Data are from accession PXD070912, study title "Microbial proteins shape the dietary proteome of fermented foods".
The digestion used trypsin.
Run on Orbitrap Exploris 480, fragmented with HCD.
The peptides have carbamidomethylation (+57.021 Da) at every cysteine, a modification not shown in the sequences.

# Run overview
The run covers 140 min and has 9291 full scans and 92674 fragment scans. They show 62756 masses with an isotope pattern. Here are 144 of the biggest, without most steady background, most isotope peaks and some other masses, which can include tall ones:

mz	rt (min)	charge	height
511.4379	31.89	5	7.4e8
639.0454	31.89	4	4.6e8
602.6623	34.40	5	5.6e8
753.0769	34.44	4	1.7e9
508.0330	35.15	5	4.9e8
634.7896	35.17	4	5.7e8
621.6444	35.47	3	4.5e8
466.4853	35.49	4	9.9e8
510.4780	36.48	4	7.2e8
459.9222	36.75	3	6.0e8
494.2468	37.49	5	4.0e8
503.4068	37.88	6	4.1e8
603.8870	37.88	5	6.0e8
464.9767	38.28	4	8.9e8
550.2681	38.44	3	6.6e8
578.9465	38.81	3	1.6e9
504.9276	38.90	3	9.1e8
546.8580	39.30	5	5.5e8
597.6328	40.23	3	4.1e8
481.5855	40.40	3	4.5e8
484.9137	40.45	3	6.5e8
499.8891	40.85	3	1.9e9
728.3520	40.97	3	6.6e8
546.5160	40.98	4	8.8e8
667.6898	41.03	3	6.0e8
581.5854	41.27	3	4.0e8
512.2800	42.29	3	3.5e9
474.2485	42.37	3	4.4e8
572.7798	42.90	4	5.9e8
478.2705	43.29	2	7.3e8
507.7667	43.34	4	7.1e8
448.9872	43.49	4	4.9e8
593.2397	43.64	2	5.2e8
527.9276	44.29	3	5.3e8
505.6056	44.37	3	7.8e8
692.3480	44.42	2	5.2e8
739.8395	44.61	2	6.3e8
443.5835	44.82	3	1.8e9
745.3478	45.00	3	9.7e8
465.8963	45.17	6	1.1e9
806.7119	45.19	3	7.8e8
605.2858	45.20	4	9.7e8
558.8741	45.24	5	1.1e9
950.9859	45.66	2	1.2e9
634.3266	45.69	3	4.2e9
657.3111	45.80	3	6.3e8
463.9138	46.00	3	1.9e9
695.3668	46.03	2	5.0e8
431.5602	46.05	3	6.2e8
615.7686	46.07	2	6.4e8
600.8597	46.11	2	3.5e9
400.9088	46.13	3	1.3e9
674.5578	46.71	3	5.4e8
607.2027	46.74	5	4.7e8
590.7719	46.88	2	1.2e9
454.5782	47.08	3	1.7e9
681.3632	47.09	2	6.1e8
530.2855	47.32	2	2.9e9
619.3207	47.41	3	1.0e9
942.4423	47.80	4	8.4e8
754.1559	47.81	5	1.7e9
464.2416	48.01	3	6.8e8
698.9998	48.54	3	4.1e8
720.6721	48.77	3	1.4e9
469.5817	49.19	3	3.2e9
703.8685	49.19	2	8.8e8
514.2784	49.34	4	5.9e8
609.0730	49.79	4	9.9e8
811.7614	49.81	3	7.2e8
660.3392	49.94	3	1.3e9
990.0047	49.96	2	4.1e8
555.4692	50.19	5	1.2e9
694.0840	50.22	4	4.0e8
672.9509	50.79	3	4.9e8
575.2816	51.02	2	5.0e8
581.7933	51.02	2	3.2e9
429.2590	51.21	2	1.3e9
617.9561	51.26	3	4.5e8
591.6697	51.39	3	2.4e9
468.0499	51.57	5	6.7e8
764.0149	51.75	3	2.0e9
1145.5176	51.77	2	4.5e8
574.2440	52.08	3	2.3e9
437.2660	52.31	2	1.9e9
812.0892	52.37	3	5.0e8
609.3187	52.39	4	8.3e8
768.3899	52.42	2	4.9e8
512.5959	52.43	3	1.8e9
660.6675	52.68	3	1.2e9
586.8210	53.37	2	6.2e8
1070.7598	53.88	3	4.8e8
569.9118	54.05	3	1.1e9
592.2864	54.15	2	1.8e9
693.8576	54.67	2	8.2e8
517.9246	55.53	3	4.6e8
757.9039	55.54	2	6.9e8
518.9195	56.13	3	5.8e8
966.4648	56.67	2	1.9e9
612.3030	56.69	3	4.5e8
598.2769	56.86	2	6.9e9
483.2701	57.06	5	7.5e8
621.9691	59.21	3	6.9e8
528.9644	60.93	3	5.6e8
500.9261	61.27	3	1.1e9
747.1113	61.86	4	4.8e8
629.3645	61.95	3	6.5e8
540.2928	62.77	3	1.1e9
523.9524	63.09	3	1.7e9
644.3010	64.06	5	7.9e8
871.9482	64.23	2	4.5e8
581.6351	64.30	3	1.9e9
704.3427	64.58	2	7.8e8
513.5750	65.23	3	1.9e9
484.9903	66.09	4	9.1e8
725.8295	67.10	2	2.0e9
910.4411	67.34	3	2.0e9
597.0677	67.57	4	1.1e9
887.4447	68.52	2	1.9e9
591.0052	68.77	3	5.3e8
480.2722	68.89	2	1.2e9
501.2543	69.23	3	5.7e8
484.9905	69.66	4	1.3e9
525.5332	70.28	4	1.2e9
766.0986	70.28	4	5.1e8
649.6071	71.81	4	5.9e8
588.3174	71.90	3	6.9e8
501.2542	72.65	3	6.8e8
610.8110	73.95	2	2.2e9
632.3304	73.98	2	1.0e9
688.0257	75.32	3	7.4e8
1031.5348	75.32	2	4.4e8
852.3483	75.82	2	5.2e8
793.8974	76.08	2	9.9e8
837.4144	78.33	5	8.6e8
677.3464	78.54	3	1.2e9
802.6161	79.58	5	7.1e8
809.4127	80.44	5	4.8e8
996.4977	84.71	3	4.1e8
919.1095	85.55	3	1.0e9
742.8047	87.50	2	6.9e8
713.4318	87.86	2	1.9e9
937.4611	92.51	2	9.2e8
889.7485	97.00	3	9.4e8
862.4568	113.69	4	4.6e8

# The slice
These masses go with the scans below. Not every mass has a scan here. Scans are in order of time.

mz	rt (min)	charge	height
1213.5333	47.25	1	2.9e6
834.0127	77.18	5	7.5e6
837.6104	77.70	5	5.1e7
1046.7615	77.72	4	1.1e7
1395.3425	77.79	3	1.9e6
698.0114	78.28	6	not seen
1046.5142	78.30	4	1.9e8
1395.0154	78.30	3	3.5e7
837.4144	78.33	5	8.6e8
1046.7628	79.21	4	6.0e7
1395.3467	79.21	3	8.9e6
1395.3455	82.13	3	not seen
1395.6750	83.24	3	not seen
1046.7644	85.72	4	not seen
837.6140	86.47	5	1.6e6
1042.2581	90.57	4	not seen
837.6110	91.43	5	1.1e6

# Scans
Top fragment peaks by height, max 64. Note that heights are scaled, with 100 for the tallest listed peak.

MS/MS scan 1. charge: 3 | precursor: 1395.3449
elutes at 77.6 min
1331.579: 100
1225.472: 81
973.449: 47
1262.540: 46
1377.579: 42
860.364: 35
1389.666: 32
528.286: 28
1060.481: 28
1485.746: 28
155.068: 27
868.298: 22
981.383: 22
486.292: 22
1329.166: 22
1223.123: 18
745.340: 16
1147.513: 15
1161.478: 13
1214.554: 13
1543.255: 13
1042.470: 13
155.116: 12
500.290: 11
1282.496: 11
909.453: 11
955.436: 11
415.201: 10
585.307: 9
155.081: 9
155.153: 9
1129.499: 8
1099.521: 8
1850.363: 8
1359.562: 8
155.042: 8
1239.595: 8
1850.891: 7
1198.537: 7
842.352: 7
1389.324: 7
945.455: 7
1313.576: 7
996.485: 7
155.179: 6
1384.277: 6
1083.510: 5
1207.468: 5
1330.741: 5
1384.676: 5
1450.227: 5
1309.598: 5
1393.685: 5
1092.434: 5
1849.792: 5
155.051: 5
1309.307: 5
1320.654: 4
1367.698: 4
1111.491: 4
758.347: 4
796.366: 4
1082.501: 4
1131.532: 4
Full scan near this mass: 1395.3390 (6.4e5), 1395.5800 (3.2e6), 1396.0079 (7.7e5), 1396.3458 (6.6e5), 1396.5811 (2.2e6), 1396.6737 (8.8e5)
Peak identities:
486.292	y4+
1223.123	y21++
1329.166	y23++ +PD
1393.685	y24++ +E
1450.227	y25++ +L
1485.746	y26++ +A
1543.255	y27++ +N[Deamidated]
758.347	b6+
1099.521	b9+ +NNL
1214.554	b10+ +N[Deamidated]
1320.654	y23-NH3++
1384.676	y24-H2O++
1082.501	b9-NH3+
1389.666	parent-NH3+++
1083.510	b9-NH3+ isotope
Peptide: LNECQLNNLN[Deamidated]ALEPDHRVESEGGLIQTWNSQHPELK, probability 0.90

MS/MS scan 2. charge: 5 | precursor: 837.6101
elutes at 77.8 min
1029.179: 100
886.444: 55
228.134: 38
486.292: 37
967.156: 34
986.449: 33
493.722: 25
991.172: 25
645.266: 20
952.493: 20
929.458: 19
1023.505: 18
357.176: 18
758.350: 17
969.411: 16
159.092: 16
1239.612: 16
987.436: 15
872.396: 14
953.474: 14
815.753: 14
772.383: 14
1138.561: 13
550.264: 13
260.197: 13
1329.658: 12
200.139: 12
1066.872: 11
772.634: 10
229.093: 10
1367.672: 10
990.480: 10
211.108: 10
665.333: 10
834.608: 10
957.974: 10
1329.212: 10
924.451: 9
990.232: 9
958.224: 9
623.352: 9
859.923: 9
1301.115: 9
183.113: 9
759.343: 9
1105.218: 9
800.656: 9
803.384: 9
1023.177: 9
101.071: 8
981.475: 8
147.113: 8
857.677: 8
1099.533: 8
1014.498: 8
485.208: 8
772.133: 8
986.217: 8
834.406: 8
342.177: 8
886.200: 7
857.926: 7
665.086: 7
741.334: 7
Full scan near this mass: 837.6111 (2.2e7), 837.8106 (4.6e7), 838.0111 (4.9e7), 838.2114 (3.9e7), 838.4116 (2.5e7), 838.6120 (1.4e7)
Same neutral mass as scan 1, in a different charge state and at about the same time. A modification may sit on another residue here, which would move the fragments between the two sites. The peaks in common include scan 1's b6+, b9+ and y4+.
Peak identities:
147.113	y1+ +K
260.197	y2+ +L
486.292	y4+ +PE
623.352	y5+ +H
952.493	y8+ +NSQ
1138.561	y9+ +W
1239.612	y10+ +T
1367.672	y11+ +Q
1329.658	y23++
991.172	y26+++ +ALE
1029.179	y27+++ +N
1066.872	y28+++ +L
228.134	b2+ +LN
357.176	b3+ +E
645.266	b5+ +CQ
758.350	b6+ +L
872.396	b7+ +N
986.449	b8+ +N
1099.533	b9+ +L
953.474	y17-H2O++
211.108	b2-NH3+
741.334	b6-NH3+
969.411	b8-NH3+
200.139	a2+
229.093	internal NN
342.177	internal LNN
101.071	Q immonium
159.092	W immonium
Peptide: LNECQLNNLNALEPDHR[Deamidated]VESEGGLIQTWNSQHPELK, probability 0.55; or LNECQLNNLNALEPDHRVESEGGLIQTWNSQHPELK as its M+1 isotope, probability 0.05; or LNECQLNNLN[Deamidated]ALEPDHRVESEGGLIQTWNSQHPELK, probability 0.05

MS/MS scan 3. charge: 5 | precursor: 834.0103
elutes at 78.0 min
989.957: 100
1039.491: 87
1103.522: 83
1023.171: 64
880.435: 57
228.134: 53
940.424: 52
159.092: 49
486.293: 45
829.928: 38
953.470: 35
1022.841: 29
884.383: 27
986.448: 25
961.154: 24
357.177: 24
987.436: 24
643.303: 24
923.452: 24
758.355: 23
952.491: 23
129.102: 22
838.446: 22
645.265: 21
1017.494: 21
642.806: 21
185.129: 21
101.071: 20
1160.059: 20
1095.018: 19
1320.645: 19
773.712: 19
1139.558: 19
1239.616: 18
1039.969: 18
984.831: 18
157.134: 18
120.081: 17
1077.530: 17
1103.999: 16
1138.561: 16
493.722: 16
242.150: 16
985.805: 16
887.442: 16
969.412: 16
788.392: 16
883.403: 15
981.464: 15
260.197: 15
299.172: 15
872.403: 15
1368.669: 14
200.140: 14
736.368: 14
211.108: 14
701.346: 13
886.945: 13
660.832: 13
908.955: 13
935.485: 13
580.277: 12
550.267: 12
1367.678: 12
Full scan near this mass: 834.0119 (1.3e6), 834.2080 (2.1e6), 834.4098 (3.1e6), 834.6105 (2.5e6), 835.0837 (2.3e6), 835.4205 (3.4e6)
Peak identities: no ion series assigned
Peptide: no confident match

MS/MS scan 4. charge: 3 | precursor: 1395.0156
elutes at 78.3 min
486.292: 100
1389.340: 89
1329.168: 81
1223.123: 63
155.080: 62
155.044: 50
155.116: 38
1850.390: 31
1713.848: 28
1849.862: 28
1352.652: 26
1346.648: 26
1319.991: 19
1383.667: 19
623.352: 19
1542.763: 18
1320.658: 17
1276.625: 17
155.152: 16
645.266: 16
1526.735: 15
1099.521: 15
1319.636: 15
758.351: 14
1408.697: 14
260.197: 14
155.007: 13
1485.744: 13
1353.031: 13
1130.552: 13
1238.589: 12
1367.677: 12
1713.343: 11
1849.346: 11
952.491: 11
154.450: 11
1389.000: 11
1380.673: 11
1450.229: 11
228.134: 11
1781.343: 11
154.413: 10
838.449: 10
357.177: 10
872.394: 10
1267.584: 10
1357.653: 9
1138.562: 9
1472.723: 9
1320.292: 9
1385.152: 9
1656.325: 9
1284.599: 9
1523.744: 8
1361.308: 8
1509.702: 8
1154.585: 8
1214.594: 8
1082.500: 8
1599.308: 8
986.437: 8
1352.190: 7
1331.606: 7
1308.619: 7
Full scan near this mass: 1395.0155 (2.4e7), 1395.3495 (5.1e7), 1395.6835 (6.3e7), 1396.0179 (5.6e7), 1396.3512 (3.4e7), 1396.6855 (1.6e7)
Against scan 1, this peptide measures about 0.99 Da lighter. Recurring here: scan 1's b6+, b9+, y4+, y21++, y23++, y25++ and y26++. Shifted by that mass, divided by the ion's charge: scan 1's y27++ to 1542.763.
Peak identities:
260.197	y2+ +LK
486.292	y4+ +PE
623.352	y5+ +H
838.449	y7+ +SQ
952.491	y8+ +N
1138.562	y9+ +W
1367.677	y11+ +QT
1154.585	y20++
1223.123	y21++ +H
1329.168	y23++ +PD
1450.229	y25++ +LE
1485.744	y26++ +A
1542.763	y27++ +N
1599.308	y28++ +L
1656.325	y29++ +N
1713.343	y30++ +N
228.134	b2+ +LN
357.177	b3+ +E
645.266	b5+ +CQ
758.351	b6+ +L
872.394	b7+ +N
986.437	b8+ +N
1099.521	b9+ +L
1284.599	b11+ +NA
1526.735	b13+ +LE
1130.552	b19++
1238.589	b21++ +SE
1408.697	b25++
1472.723	b26++ +Q
1849.346	b32++
1214.594	y21-NH3++
1320.658	y23-NH3++
1385.152	y24-NH3++
1082.500	b9-NH3+
1267.584	b11-NH3+
1380.673	b12-NH3+
1509.702	b13-NH3+
1389.000	parent-H2O+++
1389.340	parent-NH3+++
1713.848	y30++ isotope
1849.862	b32++ isotope
Peptide: LNECQLNNLNALEPDHRVESEGGLIQTWNSQHPELK, probability 0.99

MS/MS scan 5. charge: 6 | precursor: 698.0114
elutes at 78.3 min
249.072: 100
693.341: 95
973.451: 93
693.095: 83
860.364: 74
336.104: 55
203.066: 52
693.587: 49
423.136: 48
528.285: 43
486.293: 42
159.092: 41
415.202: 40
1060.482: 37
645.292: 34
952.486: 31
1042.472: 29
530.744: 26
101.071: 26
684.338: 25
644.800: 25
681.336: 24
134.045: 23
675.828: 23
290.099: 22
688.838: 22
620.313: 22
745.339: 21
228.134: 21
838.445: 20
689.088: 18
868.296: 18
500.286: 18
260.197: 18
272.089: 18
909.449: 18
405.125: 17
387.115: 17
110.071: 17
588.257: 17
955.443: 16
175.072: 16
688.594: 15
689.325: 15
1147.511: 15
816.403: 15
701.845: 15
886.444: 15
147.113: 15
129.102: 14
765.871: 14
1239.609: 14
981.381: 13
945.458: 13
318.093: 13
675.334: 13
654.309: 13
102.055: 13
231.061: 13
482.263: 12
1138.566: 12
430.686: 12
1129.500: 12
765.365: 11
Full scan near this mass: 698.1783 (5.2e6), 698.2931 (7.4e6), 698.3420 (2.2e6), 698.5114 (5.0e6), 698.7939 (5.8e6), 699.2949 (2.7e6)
The same neutral mass as scan 4, at another charge and at about the same time. Recurring here: scan 4's b2+, y2+, y4+, y7+, y8+ and y9+.
Peak identities:
147.113	y1+ +K
260.197	y2+ +L
486.293	y4+ +PE
838.445	y7+ +SQH
952.486	y8+ +N
1138.566	y9+ +W
1239.609	y10+ +T
620.313	y10++
684.338	y11++ +Q
886.444	y23+++
228.134	b2+ +LN
129.102	y1-H2O+
675.334	y11-H2O++
675.828	y11-NH3++
101.071	Q immonium
102.055	E immonium
110.071	H immonium
159.092	W immonium
Peptide: LNECQLNNLNALEPDHRVESEGGLIQTWNSQHPELK, probability 0.90
Probable co-eluting peptide: LGPM[Oxidation]IGCDLSSDD (2+), giving y1+ 134.045, y2+ 249.072, y3+ 336.104, b4+ 415.202, y4+ 423.136, b5+ 528.285, b7+ 745.339, b8+ 860.364, y8+ 868.296, b9+ 973.451, y9+ 981.381, b10+ 1060.482, b11+ 1147.511

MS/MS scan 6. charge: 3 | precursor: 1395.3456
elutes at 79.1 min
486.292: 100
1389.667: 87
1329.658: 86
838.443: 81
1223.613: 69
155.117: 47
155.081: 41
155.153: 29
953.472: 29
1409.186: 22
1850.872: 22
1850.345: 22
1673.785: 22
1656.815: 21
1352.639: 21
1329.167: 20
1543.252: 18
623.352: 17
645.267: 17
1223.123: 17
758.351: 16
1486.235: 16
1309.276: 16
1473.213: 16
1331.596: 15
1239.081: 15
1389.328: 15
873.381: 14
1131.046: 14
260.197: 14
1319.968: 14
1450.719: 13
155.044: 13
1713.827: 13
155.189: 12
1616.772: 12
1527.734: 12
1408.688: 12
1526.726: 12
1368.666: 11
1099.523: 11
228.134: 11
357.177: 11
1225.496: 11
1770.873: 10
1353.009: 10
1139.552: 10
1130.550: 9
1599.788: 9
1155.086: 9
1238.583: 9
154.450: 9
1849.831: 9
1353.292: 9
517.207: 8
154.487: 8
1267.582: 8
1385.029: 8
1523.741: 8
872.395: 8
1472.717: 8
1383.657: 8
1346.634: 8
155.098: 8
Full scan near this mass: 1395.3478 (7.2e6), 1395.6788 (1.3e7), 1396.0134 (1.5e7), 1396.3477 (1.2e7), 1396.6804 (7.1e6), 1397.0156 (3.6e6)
Same precursor as scan 1. A modification may sit on another residue here, which would move the fragments between the two sites. Shared peaks include that scan's b6+, b9+, y4+ and y27++.
Peak identities:
260.197	y2+ +LK
486.292	y4+ +PE
623.352	y5+ +H
838.443	y7+ +SQ
953.472	y8+ +N[Deamidated]
1139.552	y9+ +W
1368.666	y11+ +QT
1155.086	y20++
1223.613	y21++ +H
1329.658	y23++ +PD
1450.719	y25++ +LE
1486.235	y26++ +A
1543.252	y27++ +N
1599.788	y28++ +L
1656.815	y29++ +N
1713.827	y30++ +N
228.134	b2+ +LN
357.177	b3+ +E
517.207	b4+ +C
645.267	b5+ +Q
758.351	b6+ +L
872.395	b7+ +N
1099.523	b9+ +NL
1526.726	b13+
1130.550	b19++
1238.583	b21++ +SE
1408.688	b25++
1472.717	b26++ +Q
1673.785	b29++ +TWN[Deamidated]
1267.582	b11-NH3+
1389.328	parent-H2O+++
1389.667	parent-NH3+++
1131.046	b19++ isotope
1239.081	b21++ isotope
1409.186	b25++ isotope
1473.213	b26++ isotope
1527.734	b13+ isotope
Peptide: LNECQLNNLNALEPDHRVESEGGLIQTWN[Deamidated]SQHPELK, probability 0.90

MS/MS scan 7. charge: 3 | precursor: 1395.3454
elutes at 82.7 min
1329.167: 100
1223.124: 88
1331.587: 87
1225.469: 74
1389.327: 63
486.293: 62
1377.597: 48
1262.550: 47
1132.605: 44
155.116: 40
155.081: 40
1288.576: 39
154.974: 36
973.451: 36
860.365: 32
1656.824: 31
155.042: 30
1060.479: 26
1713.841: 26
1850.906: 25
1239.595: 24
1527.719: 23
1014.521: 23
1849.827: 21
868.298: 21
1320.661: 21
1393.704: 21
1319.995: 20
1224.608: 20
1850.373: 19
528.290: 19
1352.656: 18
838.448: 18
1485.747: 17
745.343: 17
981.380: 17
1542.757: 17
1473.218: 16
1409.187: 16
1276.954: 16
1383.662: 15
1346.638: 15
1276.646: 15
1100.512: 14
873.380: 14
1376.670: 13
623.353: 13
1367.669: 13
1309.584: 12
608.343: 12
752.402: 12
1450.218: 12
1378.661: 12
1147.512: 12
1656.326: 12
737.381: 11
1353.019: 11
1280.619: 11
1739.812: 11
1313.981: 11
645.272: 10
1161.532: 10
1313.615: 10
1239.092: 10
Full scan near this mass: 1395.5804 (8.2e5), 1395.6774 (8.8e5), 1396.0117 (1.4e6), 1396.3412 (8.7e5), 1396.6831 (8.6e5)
The same precursor as scan 6, but 4 min later. A modification may sit on another residue here, which would move the fragments between the two sites. Shared peaks include that scan's b5+, y4+, y5+, y7+ and y30++.
Peak identities:
486.293	y4+
623.353	y5+ +H
838.448	y7+ +SQ
1239.595	y10+ +TWN
1367.669	y11+ +Q
1223.124	y21++
1280.619	y22++ +D
1329.167	y23++ +P
1393.704	y24++ +E
1450.218	y25++ +L
1485.747	y26++ +A
1542.757	y27++ +N
1656.326	y29++ +NL
1713.841	y30++ +N[Deamidated]
645.272	b5+
873.380	b7+ +LN[Deamidated]
1100.512	b9+ +NL
1527.719	b13+
1739.812	b15+ +PD
1239.092	b21++
1352.656	b24++ +GGL
1409.187	b25++ +I
1473.218	b26++ +Q
1320.661	y23-NH3++
1389.327	parent-H2O+++
1656.824	y29++ isotope
Peptide: LNECQLN[Deamidated]NLNALEPDHRVESEGGLIQTWNSQHPELK, probability 0.85

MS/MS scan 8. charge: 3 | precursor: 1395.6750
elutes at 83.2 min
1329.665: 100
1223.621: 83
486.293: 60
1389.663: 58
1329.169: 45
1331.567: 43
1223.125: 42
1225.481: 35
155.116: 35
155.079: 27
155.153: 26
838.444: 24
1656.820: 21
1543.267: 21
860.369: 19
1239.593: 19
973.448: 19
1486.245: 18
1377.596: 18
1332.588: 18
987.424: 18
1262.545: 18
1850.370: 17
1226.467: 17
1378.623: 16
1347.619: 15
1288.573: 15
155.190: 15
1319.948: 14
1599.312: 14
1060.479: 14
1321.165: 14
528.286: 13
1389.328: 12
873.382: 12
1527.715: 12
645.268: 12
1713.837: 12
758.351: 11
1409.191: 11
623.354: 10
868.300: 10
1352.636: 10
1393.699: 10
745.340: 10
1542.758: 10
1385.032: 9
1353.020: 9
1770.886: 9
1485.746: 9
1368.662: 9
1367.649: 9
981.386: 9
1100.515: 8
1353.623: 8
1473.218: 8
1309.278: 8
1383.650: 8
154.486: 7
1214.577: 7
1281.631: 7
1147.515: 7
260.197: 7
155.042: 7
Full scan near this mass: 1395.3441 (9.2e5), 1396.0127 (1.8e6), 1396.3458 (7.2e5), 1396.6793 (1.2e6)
Compared with scan 6, the neutral mass is about 0.99 Da heavier. Recurring here: that scan's y5+, y7+, y11+, y21++, y23++, y26++, y27++ and y29++. Moved by the same mass, divided by the ion's charge: that scan's b7+ to 873.382, b9+ to 1100.515, b13+ to 1527.715, b25++ to 1409.191, b26++ to 1473.218.
Peak identities:
260.197	y2+ +LK
486.293	y4+ +PE
623.354	y5+ +H
838.444	y7+ +SQ
1368.662	y11+
1223.621	y21++
1329.665	y23++ +PD
1486.245	y26++ +ALE
1543.267	y27++ +N
1656.820	y29++ +NL
1770.886	y31++ +LN[Deamidated]
645.268	b5+
758.351	b6+ +L
873.382	b7+ +N[Deamidated]
987.424	b8+ +N
1100.515	b9+ +L
1214.577	b10+ +N
1527.715	b13+ +ALE
1352.636	b24++
1409.191	b25++ +I
1473.218	b26++ +Q
1850.370	b32++
1321.165	y23-NH3++
1389.663	parent-H2O+++
Peptide: LNECQLN[Deamidated]NLNALEPDHRVESEGGLIQTWN[Deamidated]SQHPELK, probability 0.75; or LNECQLN[Deamidated]NLNALEPDHRVESEGGLIQTWNSQHPELK as its M+1 isotope, probability 0.05

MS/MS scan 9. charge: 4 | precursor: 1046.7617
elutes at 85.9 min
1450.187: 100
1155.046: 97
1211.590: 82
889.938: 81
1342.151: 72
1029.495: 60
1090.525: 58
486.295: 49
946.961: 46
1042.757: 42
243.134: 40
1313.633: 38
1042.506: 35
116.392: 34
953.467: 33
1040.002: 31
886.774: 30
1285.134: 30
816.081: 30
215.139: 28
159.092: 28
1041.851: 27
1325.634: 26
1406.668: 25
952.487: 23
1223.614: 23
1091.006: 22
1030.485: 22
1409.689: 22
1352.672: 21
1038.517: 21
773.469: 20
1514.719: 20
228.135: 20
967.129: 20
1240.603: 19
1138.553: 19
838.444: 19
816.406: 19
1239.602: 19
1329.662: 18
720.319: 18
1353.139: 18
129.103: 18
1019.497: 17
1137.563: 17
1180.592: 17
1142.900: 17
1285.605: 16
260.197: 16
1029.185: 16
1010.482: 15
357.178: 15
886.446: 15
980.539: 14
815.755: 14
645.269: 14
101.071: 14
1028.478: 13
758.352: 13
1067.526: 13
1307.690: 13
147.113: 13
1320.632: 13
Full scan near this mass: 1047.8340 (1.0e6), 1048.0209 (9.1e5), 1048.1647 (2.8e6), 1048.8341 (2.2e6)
Peak identities:
147.113	y1+ +K
260.197	y2+ +L
486.295	y4+ +PE
838.444	y7+ +SQH
953.467	y8+ +N[Deamidated]
1240.603	y10+ +TW
1223.614	y21++
816.081	y21+++
1329.662	y23++ +PD
886.774	y23+++
1029.185	y27+++
1142.900	y30+++ +NNL
1180.592	y31+++ +L
228.135	b2+ +LN
357.178	b3+ +E
645.269	b5+ +CQ
758.352	b6+ +L
129.103	y1-H2O+
1514.719	b27-NH3++
1042.506	parent-NH3++++
101.071	Q immonium
159.092	W immonium
1042.757	parent-NH3++++ isotope
Peptide: LNECQLNNLNALEPDHRVESEGGLIQTWN[Deamidated]SQHPELK, probability 0.45; or LNECQLNNLNALEPDHRVESEGGLIQ[Deamidated]TWNSQHPELK, probability 0.20
Same sequence; the site is what is uncertain.

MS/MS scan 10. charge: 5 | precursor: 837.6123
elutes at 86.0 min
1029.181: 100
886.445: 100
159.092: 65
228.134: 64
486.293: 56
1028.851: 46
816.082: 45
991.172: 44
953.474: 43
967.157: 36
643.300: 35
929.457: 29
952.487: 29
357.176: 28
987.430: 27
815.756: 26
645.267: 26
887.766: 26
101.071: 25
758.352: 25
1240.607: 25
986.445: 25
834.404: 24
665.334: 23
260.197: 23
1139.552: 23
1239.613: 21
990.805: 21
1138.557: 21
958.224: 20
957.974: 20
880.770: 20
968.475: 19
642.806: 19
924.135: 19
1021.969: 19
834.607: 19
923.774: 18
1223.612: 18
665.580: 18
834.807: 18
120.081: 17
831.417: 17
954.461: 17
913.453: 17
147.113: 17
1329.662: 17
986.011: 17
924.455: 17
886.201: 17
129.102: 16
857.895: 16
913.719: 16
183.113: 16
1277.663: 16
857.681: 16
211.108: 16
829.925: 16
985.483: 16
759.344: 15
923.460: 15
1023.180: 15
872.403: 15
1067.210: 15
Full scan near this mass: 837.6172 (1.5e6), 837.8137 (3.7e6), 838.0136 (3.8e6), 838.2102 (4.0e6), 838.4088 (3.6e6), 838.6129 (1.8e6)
Peak identities:
147.113	y1+ +K
260.197	y2+ +L
486.293	y4+ +PE
953.474	y8+
1139.552	y9+ +W
1240.607	y10+ +T
1223.612	y21++
816.082	y21+++
1329.662	y23++ +PD
991.172	y26+++ +ALE
1029.181	y27+++ +N
228.134	b2+ +LN
357.176	b3+ +E
645.267	b5+ +CQ
758.352	b6+ +L
872.403	b7+ +N
986.445	b8+ +N
129.102	y1-H2O+
954.461	y17-NH3++
211.108	b2-NH3+
101.071	Q immonium
159.092	W immonium
Peptide: LNECQLNNLNALEPDHRVESEGGLIQTWN[Deamidated]SQHPELK, probability 0.45; or LNECQLNNLNALEPDHRVESEGGLIQTWNSQ[Deamidated]HPELK, probability 0.25; or LNECQLNNLNALEPDHRVESEGGLIQ[Deamidated]TWNSQHPELK, probability 0.05
Same sequence; the site is what is uncertain.

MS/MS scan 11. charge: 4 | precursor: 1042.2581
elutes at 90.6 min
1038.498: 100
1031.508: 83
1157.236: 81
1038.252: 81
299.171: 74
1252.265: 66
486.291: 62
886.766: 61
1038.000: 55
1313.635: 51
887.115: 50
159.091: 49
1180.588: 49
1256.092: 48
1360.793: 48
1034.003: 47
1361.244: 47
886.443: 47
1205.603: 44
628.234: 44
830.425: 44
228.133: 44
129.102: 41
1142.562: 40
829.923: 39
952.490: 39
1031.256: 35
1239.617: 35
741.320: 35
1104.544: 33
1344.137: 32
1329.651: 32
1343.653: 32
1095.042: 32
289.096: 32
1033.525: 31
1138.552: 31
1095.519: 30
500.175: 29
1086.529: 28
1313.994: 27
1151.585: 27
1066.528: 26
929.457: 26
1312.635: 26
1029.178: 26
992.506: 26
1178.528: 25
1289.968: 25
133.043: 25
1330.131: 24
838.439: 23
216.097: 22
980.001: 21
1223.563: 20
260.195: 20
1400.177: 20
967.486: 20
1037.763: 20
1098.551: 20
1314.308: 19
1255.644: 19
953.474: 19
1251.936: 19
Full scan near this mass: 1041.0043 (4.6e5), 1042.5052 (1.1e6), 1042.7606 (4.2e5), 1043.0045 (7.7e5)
Peak identities: no ion series assigned
Peptide: no confident match

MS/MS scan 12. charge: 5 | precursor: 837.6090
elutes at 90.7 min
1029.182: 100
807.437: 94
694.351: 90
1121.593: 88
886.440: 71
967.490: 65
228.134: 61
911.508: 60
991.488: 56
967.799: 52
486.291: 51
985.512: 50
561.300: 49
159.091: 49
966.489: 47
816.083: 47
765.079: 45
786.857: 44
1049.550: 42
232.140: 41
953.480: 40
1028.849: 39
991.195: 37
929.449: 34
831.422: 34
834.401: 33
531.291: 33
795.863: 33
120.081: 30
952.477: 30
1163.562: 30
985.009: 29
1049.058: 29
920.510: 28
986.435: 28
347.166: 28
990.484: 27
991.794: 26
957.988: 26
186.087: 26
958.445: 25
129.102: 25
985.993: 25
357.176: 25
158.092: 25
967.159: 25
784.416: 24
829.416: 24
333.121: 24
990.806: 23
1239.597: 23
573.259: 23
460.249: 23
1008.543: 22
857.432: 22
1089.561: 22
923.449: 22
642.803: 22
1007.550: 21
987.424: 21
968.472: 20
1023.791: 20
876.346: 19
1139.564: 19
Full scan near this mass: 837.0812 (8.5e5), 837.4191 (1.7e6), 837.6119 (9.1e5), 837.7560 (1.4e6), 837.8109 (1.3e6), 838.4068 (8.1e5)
Peak identities:
486.291	y4+
952.477	y8+
1239.597	y10+ +TW
886.440	y23+++
929.449	y24+++ +E
967.159	y25+++ +L
1028.849	y27+++ +NA
228.134	b2+ +LN
357.176	b3+ +E
986.435	b8+
129.102	y1-H2O+
953.480	y17-H2O++
958.445	a8+
159.091	W immonium
967.490	y25+++ isotope
1029.182	y27+++ isotope
Peptide: LNECQLNNLNALEPDHRVESEGGLIQTWNSQHPELK as its M+1 isotope, probability 0.30; or LNECQLNNLNALEPDHRVESEGGLIQ[Deamidated]TWNSQHPELK, probability 0.15; or LNECQLNNLNALEPDHRVESEGGLIQTWN[Deamidated]SQHPELK, probability 0.10; or LNECQLNNLN[Deamidated]ALEPDHRVESEGGLIQTWNSQHPELK, probability 0.10

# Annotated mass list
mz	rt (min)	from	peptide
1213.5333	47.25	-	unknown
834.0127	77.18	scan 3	unknown
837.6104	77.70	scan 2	LNECQLNNLNALEPDHR[Deamidated]VESEGGLIQTWNSQHPELK (uncertain)
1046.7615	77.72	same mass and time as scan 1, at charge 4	LNECQLNNLN[Deamidated]ALEPDHRVESEGGLIQTWNSQHPELK
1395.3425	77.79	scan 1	LNECQLNNLN[Deamidated]ALEPDHRVESEGGLIQTWNSQHPELK
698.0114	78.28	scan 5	LNECQLNNLNALEPDHRVESEGGLIQTWNSQHPELK
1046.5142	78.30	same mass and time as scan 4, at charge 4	LNECQLNNLNALEPDHRVESEGGLIQTWNSQHPELK
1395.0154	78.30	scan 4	LNECQLNNLNALEPDHRVESEGGLIQTWNSQHPELK
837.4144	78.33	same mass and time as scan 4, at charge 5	LNECQLNNLNALEPDHRVESEGGLIQTWNSQHPELK
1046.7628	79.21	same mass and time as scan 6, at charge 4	LNECQLNNLNALEPDHRVESEGGLIQTWN[Deamidated]SQHPELK
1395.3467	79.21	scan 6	LNECQLNNLNALEPDHRVESEGGLIQTWN[Deamidated]SQHPELK
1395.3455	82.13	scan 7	LNECQLN[Deamidated]NLNALEPDHRVESEGGLIQTWNSQHPELK
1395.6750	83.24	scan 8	LNECQLN[Deamidated]NLNALEPDHRVESEGGLIQTWN[Deamidated]SQHPELK (modification uncertain)
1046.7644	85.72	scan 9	LNECQLNNLNALEPDHRVESEGGLIQTWN[Deamidated]SQHPELK (only a guess)
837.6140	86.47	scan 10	LNECQLNNLNALEPDHRVESEGGLIQTWN[Deamidated]SQHPELK (only a guess)
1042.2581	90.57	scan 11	unknown
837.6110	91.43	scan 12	LNECQLNNLNALEPDHRVESEGGLIQTWNSQHPELK as its M+1 isotope (only a guess)